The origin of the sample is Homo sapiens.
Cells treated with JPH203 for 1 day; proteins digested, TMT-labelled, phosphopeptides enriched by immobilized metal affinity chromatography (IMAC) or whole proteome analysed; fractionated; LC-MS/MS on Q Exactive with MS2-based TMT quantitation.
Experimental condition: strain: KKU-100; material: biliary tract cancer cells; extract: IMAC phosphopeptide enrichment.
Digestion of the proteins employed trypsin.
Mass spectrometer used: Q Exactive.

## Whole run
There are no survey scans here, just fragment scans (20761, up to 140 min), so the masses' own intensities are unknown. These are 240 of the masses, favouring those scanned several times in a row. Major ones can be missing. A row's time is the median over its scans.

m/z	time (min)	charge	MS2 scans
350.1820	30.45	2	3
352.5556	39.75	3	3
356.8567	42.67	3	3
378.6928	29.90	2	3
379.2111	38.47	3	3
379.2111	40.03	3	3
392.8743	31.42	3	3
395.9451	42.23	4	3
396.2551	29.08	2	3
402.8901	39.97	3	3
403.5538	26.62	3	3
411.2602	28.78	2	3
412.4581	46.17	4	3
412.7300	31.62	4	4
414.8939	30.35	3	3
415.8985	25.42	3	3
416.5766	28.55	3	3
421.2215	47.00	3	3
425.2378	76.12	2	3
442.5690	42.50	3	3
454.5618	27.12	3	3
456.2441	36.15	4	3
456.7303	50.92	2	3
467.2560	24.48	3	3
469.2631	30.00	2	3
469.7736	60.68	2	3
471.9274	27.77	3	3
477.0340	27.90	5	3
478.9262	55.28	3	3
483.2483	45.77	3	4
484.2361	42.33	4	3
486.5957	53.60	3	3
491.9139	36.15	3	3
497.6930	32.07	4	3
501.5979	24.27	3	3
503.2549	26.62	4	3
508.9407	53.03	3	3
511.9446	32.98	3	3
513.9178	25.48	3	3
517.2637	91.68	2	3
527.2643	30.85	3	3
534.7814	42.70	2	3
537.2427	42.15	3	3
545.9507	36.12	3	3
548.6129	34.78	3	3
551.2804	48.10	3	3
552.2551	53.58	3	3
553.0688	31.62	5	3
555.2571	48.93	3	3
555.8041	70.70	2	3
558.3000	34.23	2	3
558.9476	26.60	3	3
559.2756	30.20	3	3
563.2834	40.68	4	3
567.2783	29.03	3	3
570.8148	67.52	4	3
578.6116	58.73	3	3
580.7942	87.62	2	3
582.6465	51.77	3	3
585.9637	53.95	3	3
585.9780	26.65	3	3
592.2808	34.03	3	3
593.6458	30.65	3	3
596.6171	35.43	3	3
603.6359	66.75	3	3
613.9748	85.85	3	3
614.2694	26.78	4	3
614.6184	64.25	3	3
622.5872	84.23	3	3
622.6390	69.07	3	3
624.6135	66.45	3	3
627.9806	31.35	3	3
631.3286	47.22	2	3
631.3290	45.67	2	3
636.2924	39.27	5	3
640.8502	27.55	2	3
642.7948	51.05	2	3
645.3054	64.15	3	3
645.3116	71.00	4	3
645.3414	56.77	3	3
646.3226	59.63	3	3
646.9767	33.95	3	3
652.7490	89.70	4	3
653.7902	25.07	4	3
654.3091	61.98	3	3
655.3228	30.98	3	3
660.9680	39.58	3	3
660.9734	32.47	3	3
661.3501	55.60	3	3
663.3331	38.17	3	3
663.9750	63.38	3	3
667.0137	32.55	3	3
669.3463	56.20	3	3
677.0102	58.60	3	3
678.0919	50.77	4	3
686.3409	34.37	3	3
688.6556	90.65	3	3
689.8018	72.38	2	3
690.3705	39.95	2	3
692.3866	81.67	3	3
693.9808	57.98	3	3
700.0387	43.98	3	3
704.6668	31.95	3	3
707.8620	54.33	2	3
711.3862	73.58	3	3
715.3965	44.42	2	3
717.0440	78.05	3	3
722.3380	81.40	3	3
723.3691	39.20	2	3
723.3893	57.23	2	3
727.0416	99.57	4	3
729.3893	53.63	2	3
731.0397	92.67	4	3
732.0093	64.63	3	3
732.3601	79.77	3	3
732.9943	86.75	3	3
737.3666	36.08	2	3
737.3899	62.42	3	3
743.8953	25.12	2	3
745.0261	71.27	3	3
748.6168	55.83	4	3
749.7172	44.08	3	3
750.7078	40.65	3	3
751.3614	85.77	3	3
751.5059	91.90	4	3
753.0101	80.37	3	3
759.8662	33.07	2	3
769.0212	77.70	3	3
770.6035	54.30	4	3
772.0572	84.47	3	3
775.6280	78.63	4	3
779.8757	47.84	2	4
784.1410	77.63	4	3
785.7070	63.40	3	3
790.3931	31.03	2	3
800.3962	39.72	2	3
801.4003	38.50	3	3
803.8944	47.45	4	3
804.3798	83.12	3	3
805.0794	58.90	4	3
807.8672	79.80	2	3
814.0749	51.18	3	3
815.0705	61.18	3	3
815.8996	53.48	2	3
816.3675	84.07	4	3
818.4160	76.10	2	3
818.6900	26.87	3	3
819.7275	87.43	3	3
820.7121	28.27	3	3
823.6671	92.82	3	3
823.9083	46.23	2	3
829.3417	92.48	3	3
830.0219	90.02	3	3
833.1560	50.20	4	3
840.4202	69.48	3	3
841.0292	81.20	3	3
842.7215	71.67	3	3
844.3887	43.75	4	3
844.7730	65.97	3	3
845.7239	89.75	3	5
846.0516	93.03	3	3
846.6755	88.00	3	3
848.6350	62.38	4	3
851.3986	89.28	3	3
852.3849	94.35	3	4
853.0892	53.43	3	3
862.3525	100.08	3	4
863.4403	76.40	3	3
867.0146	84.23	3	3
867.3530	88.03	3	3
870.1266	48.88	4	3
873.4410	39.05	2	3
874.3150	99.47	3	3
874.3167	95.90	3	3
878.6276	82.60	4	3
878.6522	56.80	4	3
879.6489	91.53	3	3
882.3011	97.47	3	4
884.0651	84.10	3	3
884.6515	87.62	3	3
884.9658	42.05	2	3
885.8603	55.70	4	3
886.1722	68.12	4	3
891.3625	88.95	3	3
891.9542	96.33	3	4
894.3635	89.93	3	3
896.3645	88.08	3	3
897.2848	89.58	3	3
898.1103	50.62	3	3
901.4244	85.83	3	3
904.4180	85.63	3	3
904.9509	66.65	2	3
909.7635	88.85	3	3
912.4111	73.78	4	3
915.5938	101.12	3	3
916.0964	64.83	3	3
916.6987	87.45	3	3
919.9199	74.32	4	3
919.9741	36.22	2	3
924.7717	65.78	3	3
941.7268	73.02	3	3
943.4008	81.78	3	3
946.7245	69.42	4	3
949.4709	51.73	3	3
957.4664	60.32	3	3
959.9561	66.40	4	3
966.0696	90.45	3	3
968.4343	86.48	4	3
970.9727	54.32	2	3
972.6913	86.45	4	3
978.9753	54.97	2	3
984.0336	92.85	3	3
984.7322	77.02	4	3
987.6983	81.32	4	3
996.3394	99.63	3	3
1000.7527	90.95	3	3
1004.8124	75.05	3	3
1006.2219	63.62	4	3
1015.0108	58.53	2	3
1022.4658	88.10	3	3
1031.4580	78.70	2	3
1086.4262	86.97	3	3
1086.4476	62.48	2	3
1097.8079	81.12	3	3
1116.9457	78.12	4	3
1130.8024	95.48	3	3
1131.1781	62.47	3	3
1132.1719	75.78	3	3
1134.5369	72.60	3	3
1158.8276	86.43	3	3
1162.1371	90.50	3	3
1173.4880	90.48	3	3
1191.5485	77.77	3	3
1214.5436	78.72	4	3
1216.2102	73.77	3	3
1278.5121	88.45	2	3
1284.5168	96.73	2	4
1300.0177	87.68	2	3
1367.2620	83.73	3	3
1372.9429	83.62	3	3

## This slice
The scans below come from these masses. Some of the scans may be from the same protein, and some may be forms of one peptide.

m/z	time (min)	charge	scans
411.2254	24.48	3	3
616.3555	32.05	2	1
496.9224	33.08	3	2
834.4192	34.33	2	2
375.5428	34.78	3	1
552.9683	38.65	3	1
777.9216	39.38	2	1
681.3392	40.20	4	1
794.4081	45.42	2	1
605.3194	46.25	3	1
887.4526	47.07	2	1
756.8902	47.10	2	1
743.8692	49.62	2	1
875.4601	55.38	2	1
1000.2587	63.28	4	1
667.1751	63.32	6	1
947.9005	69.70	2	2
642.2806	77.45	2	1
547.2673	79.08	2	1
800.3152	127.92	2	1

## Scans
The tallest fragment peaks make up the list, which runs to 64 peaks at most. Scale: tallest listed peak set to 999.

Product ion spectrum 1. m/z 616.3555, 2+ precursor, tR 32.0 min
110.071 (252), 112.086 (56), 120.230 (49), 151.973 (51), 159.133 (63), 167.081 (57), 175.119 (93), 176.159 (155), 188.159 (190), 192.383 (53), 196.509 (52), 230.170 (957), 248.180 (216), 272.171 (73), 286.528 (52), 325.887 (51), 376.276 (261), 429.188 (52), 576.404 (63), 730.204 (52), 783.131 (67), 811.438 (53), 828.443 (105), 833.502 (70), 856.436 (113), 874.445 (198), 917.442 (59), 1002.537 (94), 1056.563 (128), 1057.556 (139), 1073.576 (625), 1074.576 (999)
Likeliest peptide: no confident match

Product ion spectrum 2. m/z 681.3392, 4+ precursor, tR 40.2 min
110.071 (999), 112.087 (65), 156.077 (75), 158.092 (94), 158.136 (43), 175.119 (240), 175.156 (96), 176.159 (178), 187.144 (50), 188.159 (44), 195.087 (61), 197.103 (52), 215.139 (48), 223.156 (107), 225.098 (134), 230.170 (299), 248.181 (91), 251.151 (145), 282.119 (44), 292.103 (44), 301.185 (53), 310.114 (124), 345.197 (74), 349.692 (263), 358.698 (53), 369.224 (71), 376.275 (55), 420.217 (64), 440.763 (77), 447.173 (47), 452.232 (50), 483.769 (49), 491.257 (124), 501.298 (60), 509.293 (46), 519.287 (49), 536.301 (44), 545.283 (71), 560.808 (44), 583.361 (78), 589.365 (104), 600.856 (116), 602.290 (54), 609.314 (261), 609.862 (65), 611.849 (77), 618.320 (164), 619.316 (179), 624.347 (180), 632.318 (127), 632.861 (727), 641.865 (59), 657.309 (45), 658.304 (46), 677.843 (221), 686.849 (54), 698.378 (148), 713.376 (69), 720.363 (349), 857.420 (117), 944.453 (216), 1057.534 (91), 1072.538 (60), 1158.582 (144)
Likeliest peptide: [TMT6plex]-DRQS[Phospho]PLHGNHITISHTQATGSR 95%
Marked peaks: y(1) at 175.119; y(4) at 420.217; y(5) at 491.257; y(6) at 619.316; y(7) at 720.363; y(8) at 857.420; y(9) at 944.453; y(10) at 1057.534; y(11) at 1158.582; b(1) at 345.197; b(2) at 501.298; b(2) 2+ at 251.151; y(1)-NH3 at 158.092; y(6)-NH3 at 602.290; b(4)-H3PO4 at 698.378; b(4)-H3PO4 2+ at 349.692; IT-CO internal at 187.144; HG internal at 195.087; SH-CO internal at 197.103; IT internal at 215.139; SH internal at 225.098; imm. H at 110.071; imm. R-NH3 at 112.087; intact tag at 230.170

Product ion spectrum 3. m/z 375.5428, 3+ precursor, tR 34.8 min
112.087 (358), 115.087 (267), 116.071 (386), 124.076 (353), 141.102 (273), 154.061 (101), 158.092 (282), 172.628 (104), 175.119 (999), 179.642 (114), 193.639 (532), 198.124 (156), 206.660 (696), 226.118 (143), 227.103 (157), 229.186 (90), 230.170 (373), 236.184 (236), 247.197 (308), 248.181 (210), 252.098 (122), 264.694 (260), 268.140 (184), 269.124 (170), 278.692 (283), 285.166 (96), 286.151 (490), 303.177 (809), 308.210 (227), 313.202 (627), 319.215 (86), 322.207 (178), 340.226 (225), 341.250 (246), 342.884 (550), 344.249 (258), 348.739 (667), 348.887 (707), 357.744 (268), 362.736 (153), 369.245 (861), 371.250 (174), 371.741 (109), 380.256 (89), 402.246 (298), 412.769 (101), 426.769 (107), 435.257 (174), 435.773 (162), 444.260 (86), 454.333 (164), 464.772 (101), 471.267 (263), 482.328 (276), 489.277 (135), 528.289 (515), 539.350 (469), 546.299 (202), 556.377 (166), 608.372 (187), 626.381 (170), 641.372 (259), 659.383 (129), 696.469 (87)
Likeliest peptide: [TMT6plex]-RLGS[Phospho]VQR 99%
Marked peaks: y(1) at 175.119; y(2) at 303.177; y(3) at 402.246; b(1) 2+ at 193.639; b(3) at 556.377; b(3) 2+ at 278.692; y(1)-NH3 at 158.092; y(2)-H2O at 285.166; y(2)-NH3 at 286.151; y(4)-H3PO4 at 471.267; y(5)-H3PO4 at 528.289; y(6)-H3PO4 at 641.372; b(2)-NH3 at 482.328; b(3)-NH3 at 539.350; b(4)-H3PO4 2+ at 313.202; b(5)-H3PO4 2+ at 362.736; b(6)-H3PO4 2+ at 426.769; precursor-H3PO4 3+ at 342.884; imm. R-NH3 at 112.087; intact tag at 230.170

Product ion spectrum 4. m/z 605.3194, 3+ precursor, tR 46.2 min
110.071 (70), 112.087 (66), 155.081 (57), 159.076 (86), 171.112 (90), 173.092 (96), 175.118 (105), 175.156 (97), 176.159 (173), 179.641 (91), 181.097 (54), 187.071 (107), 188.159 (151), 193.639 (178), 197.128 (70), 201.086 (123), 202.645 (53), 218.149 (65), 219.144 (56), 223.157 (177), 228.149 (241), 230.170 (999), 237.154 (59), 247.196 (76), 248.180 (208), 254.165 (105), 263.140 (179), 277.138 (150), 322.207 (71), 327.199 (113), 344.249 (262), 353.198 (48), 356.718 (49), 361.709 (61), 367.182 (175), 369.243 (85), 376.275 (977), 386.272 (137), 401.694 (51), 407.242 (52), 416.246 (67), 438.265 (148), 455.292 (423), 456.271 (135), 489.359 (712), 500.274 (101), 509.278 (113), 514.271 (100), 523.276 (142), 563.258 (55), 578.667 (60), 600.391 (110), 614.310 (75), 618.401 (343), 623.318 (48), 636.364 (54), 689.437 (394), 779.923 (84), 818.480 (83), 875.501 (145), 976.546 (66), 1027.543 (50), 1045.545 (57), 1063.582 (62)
Likeliest peptide: [TMT6plex]-RS[Phospho]PTSTGEAELK[TMT6plex] 98%
Marked peaks: y(1) at 376.275; y(2) at 489.359; y(3) at 618.401; y(4) at 689.437; y(5) at 818.480; y(6) at 875.501; y(7) at 976.546; y(8) at 1063.582; b(1) at 386.272; b(1) 2+ at 193.639; b(2) 2+ at 277.138; b(8) 2+ at 563.258; y(3)-H2O at 600.391; b(2)-H3PO4 at 455.292; b(2)-H3PO4 2+ at 228.149; b(4)-H3PO4 2+ at 327.199; b(4)-H2O 2+ at 367.182; b(8)-H3PO4 at 1027.543; b(8)-H3PO4 2+ at 514.271; b(10)-H3PO4 2+ at 614.310; TG internal at 159.076; EA-CO internal at 173.092; GE internal at 187.071; EA internal at 201.086; imm. R-NH3 at 112.087; intact tag at 230.170

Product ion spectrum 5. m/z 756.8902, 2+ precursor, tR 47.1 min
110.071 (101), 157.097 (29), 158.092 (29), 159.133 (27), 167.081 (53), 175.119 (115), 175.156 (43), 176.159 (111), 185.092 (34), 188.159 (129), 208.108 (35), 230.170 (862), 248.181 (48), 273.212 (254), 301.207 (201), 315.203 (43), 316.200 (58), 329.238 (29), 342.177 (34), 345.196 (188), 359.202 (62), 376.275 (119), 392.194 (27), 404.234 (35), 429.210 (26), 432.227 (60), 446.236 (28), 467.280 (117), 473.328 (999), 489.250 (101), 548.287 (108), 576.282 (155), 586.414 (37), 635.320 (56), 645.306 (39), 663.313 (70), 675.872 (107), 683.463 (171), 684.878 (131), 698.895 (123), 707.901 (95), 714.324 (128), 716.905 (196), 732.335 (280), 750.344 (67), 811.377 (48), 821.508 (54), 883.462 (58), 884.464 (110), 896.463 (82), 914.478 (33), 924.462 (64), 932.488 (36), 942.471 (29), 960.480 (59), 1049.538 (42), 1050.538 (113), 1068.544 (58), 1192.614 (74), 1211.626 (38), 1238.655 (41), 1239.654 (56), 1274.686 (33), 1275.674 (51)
Likeliest peptide: [TMT6plex]-DSGSSS[Phospho]PLPK[TMT6plex] 98%
Marked peaks: y(1) at 376.275; y(2) at 473.328; y(3) at 586.414; y(4) at 683.463; b(1) at 345.196; b(2) at 432.227; b(3) at 489.250; b(4) at 576.282; b(5) at 663.313; b(5)-H2O at 645.306; b(6)-H3PO4 at 732.335; b(8)-H3PO4 at 942.471; a(2) at 404.234; a(4) at 548.287; a(5) at 635.320; precursor-H3PO4 2+ at 707.901; intact tag at 230.170

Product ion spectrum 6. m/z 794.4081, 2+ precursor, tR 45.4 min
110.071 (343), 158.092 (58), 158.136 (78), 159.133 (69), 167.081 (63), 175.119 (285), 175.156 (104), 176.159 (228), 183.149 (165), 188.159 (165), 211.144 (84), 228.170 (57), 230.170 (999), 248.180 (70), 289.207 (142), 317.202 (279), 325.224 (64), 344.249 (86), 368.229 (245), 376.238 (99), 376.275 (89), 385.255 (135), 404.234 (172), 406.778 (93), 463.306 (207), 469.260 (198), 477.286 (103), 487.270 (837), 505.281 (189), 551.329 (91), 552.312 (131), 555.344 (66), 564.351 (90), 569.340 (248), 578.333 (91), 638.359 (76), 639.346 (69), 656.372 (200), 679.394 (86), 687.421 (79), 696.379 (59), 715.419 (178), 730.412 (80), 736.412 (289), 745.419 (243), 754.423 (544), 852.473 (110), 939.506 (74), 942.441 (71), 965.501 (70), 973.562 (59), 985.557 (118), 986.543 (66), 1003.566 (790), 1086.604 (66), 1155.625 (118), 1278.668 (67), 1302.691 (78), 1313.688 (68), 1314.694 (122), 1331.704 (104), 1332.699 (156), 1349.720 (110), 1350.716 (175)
Likeliest peptide: [TMT6plex]-SSTPLHS[Phospho]PSPIR 70%; [TMT6plex]-SSTPLHSPS[Phospho]PIR 25%
Positional isomers that this scan does not fully resolve.
Marked peaks, assuming the first: y(1) at 175.119; y(3) at 385.255; y(5) at 569.340; b(1) at 317.202; b(2) at 404.234; b(3) at 505.281; b(5) at 715.419; b(6) at 852.473; y(1)-NH3 at 158.092; y(3)-NH3 at 368.229; y(5)-H2O at 551.329; y(5)-NH3 at 552.312; y(6)-H3PO4 at 638.359; y(9)-H3PO4 at 985.557; y(10)-H3PO4 at 1086.604; b(3)-H2O at 487.270; a(1) at 289.207; a(2) at 376.238; a(3) at 477.286; a(5) at 687.421; precursor-H3PO4 2+ at 745.419; imm. H at 110.071; intact tag at 230.170

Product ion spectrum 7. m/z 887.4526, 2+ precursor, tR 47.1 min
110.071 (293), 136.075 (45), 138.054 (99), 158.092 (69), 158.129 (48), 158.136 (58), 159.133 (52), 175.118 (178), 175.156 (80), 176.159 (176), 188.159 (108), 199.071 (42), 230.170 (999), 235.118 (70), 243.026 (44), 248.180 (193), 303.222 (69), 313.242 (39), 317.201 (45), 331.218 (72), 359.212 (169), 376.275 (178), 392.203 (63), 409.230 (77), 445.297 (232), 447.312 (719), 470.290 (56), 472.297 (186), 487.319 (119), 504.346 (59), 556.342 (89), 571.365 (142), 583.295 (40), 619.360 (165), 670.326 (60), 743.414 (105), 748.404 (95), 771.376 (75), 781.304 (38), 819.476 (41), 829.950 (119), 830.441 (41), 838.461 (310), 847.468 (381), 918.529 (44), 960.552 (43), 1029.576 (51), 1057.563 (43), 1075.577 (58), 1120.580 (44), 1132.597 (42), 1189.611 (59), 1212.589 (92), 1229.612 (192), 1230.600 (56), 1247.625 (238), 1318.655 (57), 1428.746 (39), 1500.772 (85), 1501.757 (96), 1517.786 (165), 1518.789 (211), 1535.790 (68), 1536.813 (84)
Likeliest peptide: [TMT6plex]-TRS[Phospho]C[Carbamidomethyl]LVEGDAK[TMT6plex] 99%
Marked peaks: y(1) at 376.275; y(2) at 447.312; y(4) at 619.360; y(5) at 748.404; y(6) at 847.468; y(7) at 960.552; y(8) at 1120.580; b(1) at 331.218; b(2) at 487.319; y(6)-NH3 at 830.441; y(9)-H3PO4 at 1189.611; b(2)-NH3 at 470.290; b(3)-H3PO4 at 556.342; b(7)-H3PO4 at 1057.563; b(9)-H3PO4 at 1229.612; a(1) at 303.222; precursor-H3PO4 2+ at 838.461; intact tag at 230.170

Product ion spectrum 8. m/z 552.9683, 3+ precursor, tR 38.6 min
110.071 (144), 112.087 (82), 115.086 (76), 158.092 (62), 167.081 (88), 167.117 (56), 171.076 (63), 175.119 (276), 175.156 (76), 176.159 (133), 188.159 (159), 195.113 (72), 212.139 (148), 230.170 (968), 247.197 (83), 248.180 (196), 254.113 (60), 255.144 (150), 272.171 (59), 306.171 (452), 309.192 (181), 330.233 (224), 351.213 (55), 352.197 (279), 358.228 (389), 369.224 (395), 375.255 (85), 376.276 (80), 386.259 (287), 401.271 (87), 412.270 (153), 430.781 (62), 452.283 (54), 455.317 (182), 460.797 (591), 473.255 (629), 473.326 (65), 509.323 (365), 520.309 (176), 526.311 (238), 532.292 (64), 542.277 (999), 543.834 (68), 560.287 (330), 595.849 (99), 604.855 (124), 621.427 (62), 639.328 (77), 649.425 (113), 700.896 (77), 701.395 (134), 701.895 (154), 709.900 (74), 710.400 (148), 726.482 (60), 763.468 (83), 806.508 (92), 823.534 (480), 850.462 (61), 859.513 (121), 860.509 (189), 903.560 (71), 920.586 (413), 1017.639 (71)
Likeliest peptide: [TMT6plex]-QDS[Phospho]PPPK[TMT6plex]PPR 99%
Marked peaks: y(1) at 175.119; y(2) at 272.171; y(3) at 369.224; y(4) at 726.482; y(5) at 823.534; y(5) 2+ at 412.270; y(6) at 920.586; y(6) 2+ at 460.797; y(7) at 1017.639; y(7) 2+ at 509.323; b(1) at 358.228; b(2) at 473.255; y(1)-NH3 at 158.092; y(2)-NH3 at 255.144; y(3)-H2O at 351.213; y(3)-NH3 at 352.197; y(5)-NH3 at 806.508; y(6)-NH3 at 903.560; y(6)-NH3 2+ at 452.283; y(8)-H3PO4 2+ at 543.834; b(3)-H3PO4 at 542.277; b(4)-H3PO4 at 639.328; b(7)-H3PO4 2+ at 595.849; a(1) at 330.233; precursor-H3PO4 3+ at 520.309; PP-CO internal at 167.117; PP internal at 195.113; PK[TMT6plex] internal at 455.317; PPPK[TMT6plex] internal at 649.425; imm. R-NH3 at 112.087; intact tag at 230.170

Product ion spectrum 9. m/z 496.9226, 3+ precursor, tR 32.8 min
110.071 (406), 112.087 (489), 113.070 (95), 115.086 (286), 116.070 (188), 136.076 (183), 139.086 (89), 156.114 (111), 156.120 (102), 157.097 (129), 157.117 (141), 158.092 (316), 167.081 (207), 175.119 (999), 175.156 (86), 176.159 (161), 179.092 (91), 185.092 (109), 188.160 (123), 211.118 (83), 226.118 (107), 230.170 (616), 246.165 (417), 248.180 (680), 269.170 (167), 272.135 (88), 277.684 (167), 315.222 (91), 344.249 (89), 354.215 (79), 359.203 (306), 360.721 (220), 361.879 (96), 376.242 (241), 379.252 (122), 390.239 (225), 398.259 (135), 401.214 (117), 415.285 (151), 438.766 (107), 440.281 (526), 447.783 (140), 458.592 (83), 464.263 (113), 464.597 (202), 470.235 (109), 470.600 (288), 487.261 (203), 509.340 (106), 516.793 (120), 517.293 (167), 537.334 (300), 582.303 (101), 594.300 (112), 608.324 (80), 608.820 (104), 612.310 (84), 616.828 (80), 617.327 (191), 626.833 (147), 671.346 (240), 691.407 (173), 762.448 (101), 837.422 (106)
Likeliest peptide: [TMT6plex]-PARPS[Phospho]PSPTGGR 75%
Marked peaks: y(1) at 175.119; y(5) at 487.261; y(7) at 671.346; b(2) at 398.259; b(3) 2+ at 277.684; y(1)-NH3 at 158.092; y(3)-NH3 at 272.135; y(5)-NH3 at 470.235; y(9)-H3PO4 at 837.422; b(3)-NH3 at 537.334; b(3)-NH3 2+ at 269.170; b(5)-H3PO4 2+ at 360.721; precursor-H3PO4 3+ at 464.263; imm. R-NH3 at 112.087; intact tag at 230.170

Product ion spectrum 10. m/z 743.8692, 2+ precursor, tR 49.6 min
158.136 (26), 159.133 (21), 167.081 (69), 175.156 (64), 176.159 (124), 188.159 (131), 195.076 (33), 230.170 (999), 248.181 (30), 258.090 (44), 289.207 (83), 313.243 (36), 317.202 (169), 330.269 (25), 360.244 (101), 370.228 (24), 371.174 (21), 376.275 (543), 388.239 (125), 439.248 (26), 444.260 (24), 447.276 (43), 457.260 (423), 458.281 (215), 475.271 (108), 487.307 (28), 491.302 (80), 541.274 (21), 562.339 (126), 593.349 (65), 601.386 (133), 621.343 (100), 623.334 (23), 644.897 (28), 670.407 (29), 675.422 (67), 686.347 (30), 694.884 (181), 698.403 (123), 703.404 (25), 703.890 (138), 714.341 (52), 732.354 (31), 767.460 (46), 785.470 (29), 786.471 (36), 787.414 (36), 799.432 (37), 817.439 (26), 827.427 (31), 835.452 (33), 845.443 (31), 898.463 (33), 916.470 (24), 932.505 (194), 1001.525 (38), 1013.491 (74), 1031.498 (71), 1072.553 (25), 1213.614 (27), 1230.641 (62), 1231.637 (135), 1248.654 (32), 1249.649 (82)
Likeliest peptide: [TMT6plex]-SAS[Phospho]PC[Carbamidomethyl]IADK[TMT6plex] 99%
Marked peaks: y(1) at 376.275; y(2) at 491.302; y(3) at 562.339; y(4) at 675.422; y(5) at 835.452; y(6) at 932.505; b(1) at 317.202; b(2) at 388.239; y(5)-H2O at 817.439; y(7)-H3PO4 at 1001.525; b(2)-H2O at 370.228; b(3)-H3PO4 at 457.260; b(5)-H3PO4 at 714.341; b(6)-H3PO4 at 827.427; b(7)-H3PO4 at 898.463; b(8)-H3PO4 at 1013.491; a(1) at 289.207; a(2) at 360.244; precursor-H3PO4 2+ at 694.884; PC[Carbamidomethyl] internal at 258.090; PC[Carbamidomethyl]I internal at 371.174; intact tag at 230.170

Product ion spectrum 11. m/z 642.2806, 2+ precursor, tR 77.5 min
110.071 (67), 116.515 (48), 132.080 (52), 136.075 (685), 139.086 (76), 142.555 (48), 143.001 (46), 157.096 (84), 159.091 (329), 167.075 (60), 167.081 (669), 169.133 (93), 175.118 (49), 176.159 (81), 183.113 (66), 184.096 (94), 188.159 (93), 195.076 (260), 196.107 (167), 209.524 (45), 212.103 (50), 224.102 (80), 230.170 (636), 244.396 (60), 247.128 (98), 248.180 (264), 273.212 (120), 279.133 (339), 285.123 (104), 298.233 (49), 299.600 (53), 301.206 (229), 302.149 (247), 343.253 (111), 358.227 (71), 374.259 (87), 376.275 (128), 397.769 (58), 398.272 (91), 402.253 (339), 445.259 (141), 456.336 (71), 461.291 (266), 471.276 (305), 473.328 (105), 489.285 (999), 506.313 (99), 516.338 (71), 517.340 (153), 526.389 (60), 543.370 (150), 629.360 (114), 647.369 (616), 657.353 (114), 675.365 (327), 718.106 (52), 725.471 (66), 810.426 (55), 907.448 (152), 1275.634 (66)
Likeliest peptide: [TMT6plex]-ATSWYS[Phospho]PY 95%
Marked peaks: y(2) at 279.133; b(1) at 301.206; b(2) at 402.253; b(3) at 489.285; b(4) at 675.365; b(3)-H2O at 471.276; b(4)-H2O at 657.353; b(6)-H3PO4 at 907.448; a(1) at 273.212; a(2) at 374.259; a(3) at 461.291; a(4) at 647.369; imm. Y at 136.075; imm. W at 159.091; intact tag at 230.170

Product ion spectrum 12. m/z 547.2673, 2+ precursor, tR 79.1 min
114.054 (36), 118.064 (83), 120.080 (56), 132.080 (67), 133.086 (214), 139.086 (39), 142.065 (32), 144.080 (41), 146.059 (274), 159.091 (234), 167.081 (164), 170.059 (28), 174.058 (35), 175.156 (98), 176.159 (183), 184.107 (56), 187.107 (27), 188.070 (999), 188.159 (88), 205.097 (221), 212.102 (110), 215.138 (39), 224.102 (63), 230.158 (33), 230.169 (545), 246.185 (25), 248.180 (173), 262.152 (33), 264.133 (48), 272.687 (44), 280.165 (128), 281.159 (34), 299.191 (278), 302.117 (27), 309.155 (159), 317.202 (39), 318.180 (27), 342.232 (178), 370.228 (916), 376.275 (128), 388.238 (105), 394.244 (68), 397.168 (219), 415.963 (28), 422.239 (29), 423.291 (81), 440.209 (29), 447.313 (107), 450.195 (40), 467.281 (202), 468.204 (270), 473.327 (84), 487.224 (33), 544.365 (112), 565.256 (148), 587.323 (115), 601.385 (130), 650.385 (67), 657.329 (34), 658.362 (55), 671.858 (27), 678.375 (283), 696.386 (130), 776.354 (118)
Likeliest peptide: [TMT6plex]-S[Phospho]APPNLW 98%
Marked peaks: y(1) at 205.097; y(2) at 318.180; b(1) at 397.168; b(2) at 468.204; b(3) at 565.256; b(5) at 776.354; b(2)-H3PO4 at 370.228; b(2)-H2O at 450.195; b(3)-H3PO4 at 467.281; b(5)-H3PO4 at 678.375; a(2) at 440.209; PPN internal at 309.155; PPNL internal at 422.239; imm. W at 159.091; intact tag at 230.169

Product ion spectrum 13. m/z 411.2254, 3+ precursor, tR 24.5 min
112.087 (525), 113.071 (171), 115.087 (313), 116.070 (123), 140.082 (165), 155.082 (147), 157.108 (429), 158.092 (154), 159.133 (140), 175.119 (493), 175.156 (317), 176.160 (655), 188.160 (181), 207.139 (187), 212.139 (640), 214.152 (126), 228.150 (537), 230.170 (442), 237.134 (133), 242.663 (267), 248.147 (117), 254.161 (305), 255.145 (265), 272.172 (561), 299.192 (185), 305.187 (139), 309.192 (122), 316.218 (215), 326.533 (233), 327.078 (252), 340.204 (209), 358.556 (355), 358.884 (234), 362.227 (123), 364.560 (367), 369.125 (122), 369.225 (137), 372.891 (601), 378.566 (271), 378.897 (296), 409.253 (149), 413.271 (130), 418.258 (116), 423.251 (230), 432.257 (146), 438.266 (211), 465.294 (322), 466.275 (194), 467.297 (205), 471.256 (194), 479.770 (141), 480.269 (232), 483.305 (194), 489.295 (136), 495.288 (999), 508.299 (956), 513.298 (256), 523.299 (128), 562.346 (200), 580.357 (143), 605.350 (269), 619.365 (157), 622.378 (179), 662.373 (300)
Likeliest peptide: [TMT6plex]-S[Phospho]RGPPRPR 99%
Marked peaks: y(1) at 175.119; y(2) at 272.172; y(5) at 622.378; y(6) 2+ at 340.204; y(7) 2+ at 418.258; y(1)-H2O at 157.108; y(1)-NH3 at 158.092; y(2)-H2O at 254.161; y(2)-NH3 at 255.145; y(4)-NH3 at 508.299; y(5)-NH3 at 605.350; y(6)-NH3 at 662.373; b(2)-H3PO4 2+ at 228.150; b(4)-H3PO4 2+ at 305.187; precursor-H3PO4 3+ at 378.566; imm. R-NH3 at 112.087; intact tag at 230.170

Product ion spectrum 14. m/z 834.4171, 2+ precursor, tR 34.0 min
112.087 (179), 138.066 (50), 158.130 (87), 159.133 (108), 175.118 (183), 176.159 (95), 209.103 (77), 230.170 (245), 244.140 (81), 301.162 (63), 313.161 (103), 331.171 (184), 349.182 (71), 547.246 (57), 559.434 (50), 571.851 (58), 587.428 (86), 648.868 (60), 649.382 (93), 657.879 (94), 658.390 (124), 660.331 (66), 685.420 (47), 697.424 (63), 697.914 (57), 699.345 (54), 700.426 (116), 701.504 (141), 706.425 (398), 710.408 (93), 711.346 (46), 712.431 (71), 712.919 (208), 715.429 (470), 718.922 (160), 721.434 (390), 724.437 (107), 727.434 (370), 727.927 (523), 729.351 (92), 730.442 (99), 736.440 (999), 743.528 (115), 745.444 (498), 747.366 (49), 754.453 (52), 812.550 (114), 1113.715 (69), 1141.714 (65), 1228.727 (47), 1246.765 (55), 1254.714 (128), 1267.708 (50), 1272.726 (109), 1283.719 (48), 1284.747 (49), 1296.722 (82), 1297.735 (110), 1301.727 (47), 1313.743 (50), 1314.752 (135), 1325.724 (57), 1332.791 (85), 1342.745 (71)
Likeliest peptide: [TMT6plex]-K[TMT6plex]RS[Phospho]ISESS[Phospho]R 80%; [TMT6plex]-K[TMT6plex]RS[Phospho]ISES[Phospho]SR 10%
Positional isomers that this scan does not fully resolve.
Marked peaks, assuming the first: y(1) at 175.118; b(1) at 587.428; b(2) at 743.528; b(8) 2+ at 747.366; y(2)-H3PO4 at 244.140; y(3)-H3PO4 at 331.171; y(5)-H3PO4 at 547.246; y(6)-H3PO4 at 660.331; b(3)-H3PO4 at 812.550; b(6)-H3PO4 at 1141.714; b(7)-H3PO4 at 1228.727; a(1) at 559.434; imm. R-NH3 at 112.087; intact tag at 230.170

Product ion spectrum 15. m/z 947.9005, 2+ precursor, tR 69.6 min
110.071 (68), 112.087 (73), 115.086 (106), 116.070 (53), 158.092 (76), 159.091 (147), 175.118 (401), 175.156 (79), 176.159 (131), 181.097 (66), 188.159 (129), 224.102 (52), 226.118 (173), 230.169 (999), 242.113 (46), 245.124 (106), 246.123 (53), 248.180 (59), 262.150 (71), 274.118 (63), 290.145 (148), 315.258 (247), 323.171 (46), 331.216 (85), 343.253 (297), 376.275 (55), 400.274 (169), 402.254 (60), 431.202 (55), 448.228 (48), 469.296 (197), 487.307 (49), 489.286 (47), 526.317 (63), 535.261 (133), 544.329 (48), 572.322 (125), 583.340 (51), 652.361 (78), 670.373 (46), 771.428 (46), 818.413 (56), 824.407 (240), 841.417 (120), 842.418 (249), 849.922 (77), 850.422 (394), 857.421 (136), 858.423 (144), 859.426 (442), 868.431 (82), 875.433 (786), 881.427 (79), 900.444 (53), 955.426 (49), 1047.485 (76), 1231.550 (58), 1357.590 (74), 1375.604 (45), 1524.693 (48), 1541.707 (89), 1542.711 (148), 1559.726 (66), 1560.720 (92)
Likeliest peptide: [TMT6plex]-LGS[Phospho]GGS[Phospho]GDGPSVSWSR 65%; [TMT6plex]-LGSGGS[Phospho]GDGPS[Phospho]VSWSR 25%; [TMT6plex]-LGS[Phospho]GGSGDGPS[Phospho]VSWSR 5%
Positional isomers that this scan does not fully resolve.
Marked peaks, assuming the first: y(1) at 175.118; y(2) at 262.150; y(3) at 448.228; y(4) at 535.261; y(7) at 818.413; y(8) at 875.433; y(10) at 1047.485; b(1) at 343.253; b(2) at 400.274; y(1)-NH3 at 158.092; y(2)-NH3 at 245.124; y(3)-NH3 at 431.202; y(8)-H2O at 857.421; b(3)-H3PO4 at 469.296; b(4)-H3PO4 at 526.317; b(5)-H3PO4 at 583.340; a(1) at 315.258; GPS-H2O internal at 224.102; GPS internal at 242.113; imm. R-NH3 at 112.087; imm. W at 159.091; intact tag at 230.169; y(8)-H2O iso1 at 858.423

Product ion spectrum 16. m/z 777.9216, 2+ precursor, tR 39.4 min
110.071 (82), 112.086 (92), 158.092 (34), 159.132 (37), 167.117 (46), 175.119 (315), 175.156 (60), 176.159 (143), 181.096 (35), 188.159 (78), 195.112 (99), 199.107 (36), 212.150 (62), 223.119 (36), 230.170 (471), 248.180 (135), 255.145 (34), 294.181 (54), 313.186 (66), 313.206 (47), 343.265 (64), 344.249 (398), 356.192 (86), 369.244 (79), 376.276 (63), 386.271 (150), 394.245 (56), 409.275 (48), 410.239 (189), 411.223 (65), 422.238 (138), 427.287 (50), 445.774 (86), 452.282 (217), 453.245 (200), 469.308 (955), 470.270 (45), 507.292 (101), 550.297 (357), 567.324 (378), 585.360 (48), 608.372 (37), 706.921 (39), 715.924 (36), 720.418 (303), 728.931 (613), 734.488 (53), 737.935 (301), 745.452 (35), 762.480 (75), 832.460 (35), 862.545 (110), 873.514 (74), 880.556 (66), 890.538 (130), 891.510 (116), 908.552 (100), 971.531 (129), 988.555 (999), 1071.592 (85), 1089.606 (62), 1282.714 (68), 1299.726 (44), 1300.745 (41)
Likeliest peptide: [TMT6plex]-RT[Phospho]PPVQPPPTR 99%
Marked peaks: y(1) at 175.119; y(4) at 470.270; y(5) at 567.324; y(8) at 891.510; y(9) at 988.555; b(1) at 386.271; y(1)-NH3 at 158.092; y(3)-NH3 at 356.192; y(4)-NH3 at 453.245; y(5)-NH3 at 550.297; y(9)-NH3 at 971.531; y(10)-H3PO4 at 1071.592; b(2)-H3PO4 at 469.308; b(5)-H3PO4 at 762.480; b(6)-H3PO4 at 890.538; b(6)-H3PO4 2+ at 445.774; precursor-H3PO4 2+ at 728.931; PP-CO internal at 167.117; PT-H2O internal at 181.096; PP internal at 195.112; PT internal at 199.107; PPV internal at 294.181; PPVQ internal at 422.238; imm. R-NH3 at 112.086; intact tag at 230.170

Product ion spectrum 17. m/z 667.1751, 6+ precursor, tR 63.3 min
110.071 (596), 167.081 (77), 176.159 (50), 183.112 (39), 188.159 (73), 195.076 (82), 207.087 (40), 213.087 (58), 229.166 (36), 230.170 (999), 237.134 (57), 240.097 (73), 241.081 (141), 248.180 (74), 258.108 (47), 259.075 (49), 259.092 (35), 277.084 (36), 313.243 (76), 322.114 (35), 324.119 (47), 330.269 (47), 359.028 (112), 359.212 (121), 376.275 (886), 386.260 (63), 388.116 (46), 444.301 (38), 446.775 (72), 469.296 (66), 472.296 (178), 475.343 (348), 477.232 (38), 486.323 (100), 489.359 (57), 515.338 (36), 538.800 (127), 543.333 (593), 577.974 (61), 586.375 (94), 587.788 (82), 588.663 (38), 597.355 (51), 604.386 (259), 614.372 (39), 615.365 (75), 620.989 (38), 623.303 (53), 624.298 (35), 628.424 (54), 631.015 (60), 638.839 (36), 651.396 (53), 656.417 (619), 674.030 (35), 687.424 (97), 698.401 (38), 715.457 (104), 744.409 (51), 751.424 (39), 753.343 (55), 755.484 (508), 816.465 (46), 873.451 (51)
Likeliest peptide: [TMT6plex]-EIAIVHS[Phospho]DAEK[TMT6plex]EQEEEEQK[TMT6plex]QEM[Oxidation]EVK[TMT6plex] 99%
Marked peaks: y(1) at 376.275; y(2) at 475.343; y(3) at 604.386; y(4) at 751.424; b(1) at 359.212; b(2) at 472.296; b(3) at 543.333; b(4) at 656.417; b(5) at 755.484; b(6) 2+ at 446.775; b(8) 2+ at 587.788; b(9) 2+ at 623.303; b(11) 3+ at 577.974; b(12) 3+ at 620.989; y(3)-H2O at 586.375; y(4)-CH4SO at 687.424; y(5)-CH4SO at 816.465; b(8)-H3PO4 2+ at 538.800; b(10)-H3PO4 2+ at 638.839; a(2) at 444.301; a(3) at 515.338; a(4) at 628.424; VH internal at 237.134; EQ-H2O internal at 240.097; EE-H2O internal at 241.081; EQ internal at 258.108; EM[Oxidation]-H2O internal at 259.075; EE internal at 259.092; EM[Oxidation] internal at 277.084; QK[TMT6plex] internal at 486.323; K[TMT6plex]EQ-H2O internal at 597.355; K[TMT6plex]EQ internal at 615.365; EK[TMT6plex]EQ internal at 744.409; imm. H at 110.071; intact tag at 230.170

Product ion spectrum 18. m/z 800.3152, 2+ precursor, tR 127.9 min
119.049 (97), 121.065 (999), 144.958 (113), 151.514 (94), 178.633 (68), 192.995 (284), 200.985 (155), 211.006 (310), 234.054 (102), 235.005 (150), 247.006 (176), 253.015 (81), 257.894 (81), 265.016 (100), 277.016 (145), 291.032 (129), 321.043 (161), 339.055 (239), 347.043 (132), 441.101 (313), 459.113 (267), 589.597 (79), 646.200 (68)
Likeliest peptide: [Acetyl]-DT[Phospho]SS[Phospho]EMLVRFGR 10%; [Acetyl]-DT[Phospho]S[Phospho]SEMLVRFGR 10%; [Acetyl]-DTS[Phospho]S[Phospho]EMLVRFGR 5%
Positional isomers that this scan does not fully resolve.
Marked peaks, assuming the first: b(2) at 339.055; b(2)-H2O at 321.043

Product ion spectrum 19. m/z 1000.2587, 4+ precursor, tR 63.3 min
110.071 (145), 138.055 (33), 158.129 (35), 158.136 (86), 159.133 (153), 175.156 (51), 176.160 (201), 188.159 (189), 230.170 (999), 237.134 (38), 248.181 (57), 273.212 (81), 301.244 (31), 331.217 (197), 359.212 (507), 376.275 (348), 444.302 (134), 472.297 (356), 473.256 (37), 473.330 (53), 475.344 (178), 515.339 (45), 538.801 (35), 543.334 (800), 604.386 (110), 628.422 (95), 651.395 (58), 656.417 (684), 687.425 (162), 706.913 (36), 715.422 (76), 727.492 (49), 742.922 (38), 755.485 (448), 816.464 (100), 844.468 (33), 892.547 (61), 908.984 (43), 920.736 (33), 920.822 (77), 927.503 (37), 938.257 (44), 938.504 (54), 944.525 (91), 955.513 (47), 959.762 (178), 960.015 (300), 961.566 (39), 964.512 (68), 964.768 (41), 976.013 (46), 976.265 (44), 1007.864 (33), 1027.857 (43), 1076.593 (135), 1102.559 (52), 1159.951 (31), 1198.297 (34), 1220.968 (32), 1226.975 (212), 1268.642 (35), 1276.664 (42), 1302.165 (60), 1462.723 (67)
The same neutral mass as scan 17, in a different charge state and at about the same time. Recurring here: scan 17's b(1), b(2), b(3), b(4), b(5), y(1), y(2) and y(3).
Likeliest peptide: [TMT6plex]-EIAIVHS[Phospho]DAEK[TMT6plex]EQEEEEQK[TMT6plex]QEM[Oxidation]EVK[TMT6plex] 99%
Marked peaks: y(1) at 376.275; y(2) at 475.344; y(3) at 604.386; b(1) at 359.212; b(2) at 472.297; b(3) at 543.334; b(4) at 656.417; b(5) at 755.485; b(6) at 892.547; y(4)-CH4SO at 687.425; y(5)-CH4SO at 816.464; y(6)-CH4SO at 944.525; b(7)-H3PO4 at 961.566; b(8)-H3PO4 at 1076.593; b(8)-H3PO4 2+ at 538.801; b(10)-H3PO4 at 1276.664; a(1) at 331.217; a(2) at 444.302; a(3) at 515.339; a(4) at 628.422; a(5) at 727.492; VH internal at 237.134; imm. H at 110.071; intact tag at 230.170

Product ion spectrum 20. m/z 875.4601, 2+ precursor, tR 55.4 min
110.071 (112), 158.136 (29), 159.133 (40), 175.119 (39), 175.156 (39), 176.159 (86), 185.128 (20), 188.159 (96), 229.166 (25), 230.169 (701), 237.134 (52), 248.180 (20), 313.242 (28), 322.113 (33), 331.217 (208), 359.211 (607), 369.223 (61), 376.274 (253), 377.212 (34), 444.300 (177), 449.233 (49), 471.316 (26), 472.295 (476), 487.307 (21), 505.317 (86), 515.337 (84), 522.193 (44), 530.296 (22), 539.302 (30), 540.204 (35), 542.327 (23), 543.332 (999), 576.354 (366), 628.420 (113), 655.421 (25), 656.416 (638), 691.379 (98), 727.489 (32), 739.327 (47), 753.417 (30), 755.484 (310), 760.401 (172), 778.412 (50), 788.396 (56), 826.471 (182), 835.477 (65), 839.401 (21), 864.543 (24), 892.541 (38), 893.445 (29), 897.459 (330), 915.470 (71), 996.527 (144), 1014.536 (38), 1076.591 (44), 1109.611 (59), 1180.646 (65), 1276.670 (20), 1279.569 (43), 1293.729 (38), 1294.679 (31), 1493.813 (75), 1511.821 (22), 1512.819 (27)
Relative to scan 19, this peptide measures about 2248.10 Da lighter. The peaks in common include scan 19's b(1), b(2), b(3), b(4), b(5), b(6) and y(1).
Likeliest peptide: [TMT6plex]-EIAIVHS[Phospho]DAEK[TMT6plex] 99%
Marked peaks: y(1) at 376.274; y(2) at 505.317; y(3) at 576.354; y(4) at 691.379; b(1) at 359.211; b(2) at 472.295; b(3) at 543.332; b(4) at 656.416; b(5) at 755.484; b(6) at 892.541; y(2)-H2O at 487.307; y(5)-H3PO4 at 760.401; y(6)-H3PO4 at 897.459; y(6)-H3PO4 2+ at 449.233; y(7)-H3PO4 at 996.527; y(8)-H3PO4 at 1109.611; y(9)-H3PO4 at 1180.646; y(10)-H3PO4 at 1293.729; b(8)-H3PO4 at 1076.591; b(10)-H3PO4 at 1276.670; a(1) at 331.217; a(2) at 444.300; a(3) at 515.337; a(4) at 628.420; a(5) at 727.489; a(6) at 864.543; precursor-H3PO4 2+ at 826.471; IA internal at 185.128; VH internal at 237.134; imm. H at 110.071; intact tag at 230.169

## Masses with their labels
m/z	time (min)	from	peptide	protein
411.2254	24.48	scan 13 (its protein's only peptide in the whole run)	[TMT6plex]-S[Phospho]RGPPRPR	YBX3 (rests on one peptide)
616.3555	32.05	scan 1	no label	-
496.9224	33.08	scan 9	[TMT6plex]-PARPS[Phospho]PSPTGGR (uncertain)	CCDC61, if the peptide is right
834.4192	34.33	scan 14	[TMT6plex]-K[TMT6plex]RS[Phospho]ISESS[Phospho]R (site uncertain)	PNN
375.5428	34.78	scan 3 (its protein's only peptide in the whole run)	[TMT6plex]-RLGS[Phospho]VQR	RLIG1 (rests on one peptide)
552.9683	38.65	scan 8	[TMT6plex]-QDS[Phospho]PPPK[TMT6plex]PPR	PTPN12
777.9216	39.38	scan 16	[TMT6plex]-RT[Phospho]PPVQPPPTR	CCDC61
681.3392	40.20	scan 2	[TMT6plex]-DRQS[Phospho]PLHGNHITISHTQATGSR	GLCCI1
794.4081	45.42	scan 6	[TMT6plex]-SSTPLHS[Phospho]PSPIR (site uncertain)	BAG3
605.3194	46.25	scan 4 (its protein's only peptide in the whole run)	[TMT6plex]-RS[Phospho]PTSTGEAELK[TMT6plex]	MARK4 (rests on one peptide)
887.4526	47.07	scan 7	[TMT6plex]-TRS[Phospho]C[Carbamidomethyl]LVEGDAK[TMT6plex]	PTPN12
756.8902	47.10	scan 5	[TMT6plex]-DSGSSS[Phospho]PLPK[TMT6plex]	GLCCI1
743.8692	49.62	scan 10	[TMT6plex]-SAS[Phospho]PC[Carbamidomethyl]IADK[TMT6plex]	PTPN12
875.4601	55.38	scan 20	[TMT6plex]-EIAIVHS[Phospho]DAEK[TMT6plex]	PNN
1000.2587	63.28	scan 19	[TMT6plex]-EIAIVHS[Phospho]DAEK[TMT6plex]EQEEEEQK[TMT6plex]QEM[Oxidation]EVK[TMT6plex]	PNN
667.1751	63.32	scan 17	[TMT6plex]-EIAIVHS[Phospho]DAEK[TMT6plex]EQEEEEQK[TMT6plex]QEM[Oxidation]EVK[TMT6plex]	PNN
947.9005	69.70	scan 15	[TMT6plex]-LGS[Phospho]GGS[Phospho]GDGPSVSWSR (site uncertain)	CCDC61
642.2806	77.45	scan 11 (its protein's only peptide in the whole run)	[TMT6plex]-ATSWYS[Phospho]PY	PABPN1 (or a close relative) (rests on one peptide)
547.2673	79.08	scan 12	[TMT6plex]-S[Phospho]APPNLW	BAD
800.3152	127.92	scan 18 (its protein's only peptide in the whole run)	[Acetyl]-DT[Phospho]SS[Phospho]EMLVRFGR (only a guess)	CFAP210, if the peptide is right (rests on one peptide)

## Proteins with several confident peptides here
- Scans 2 and 5: 2 peptides of Glucocorticoid-induced transcript 1 protein (GLCCI1, Q86VQ1). These scans cover residues 255-276 and 393-402 of its 547 residues.
- Scans 7, 8 and 10: 3 peptides of Tyrosine-protein phosphatase non-receptor type 12 (PTPN12, Q05209). These scans cover residues 330-350 and 466-474 of its 780 residues.
- Scans 14, 17, 19 and 20: 3 peptides of Pinin (PNN, Q9H307). These scans cover residues 341-365 and 688-696 of its 717 residues.
- Scans 15 and 16: 2 peptides of Centrosomal protein CCDC61 (CCDC61, Q9Y6R9). These scans cover residues 284-294 and 371-386 of its 512 residues. Scan 9 may belong here too.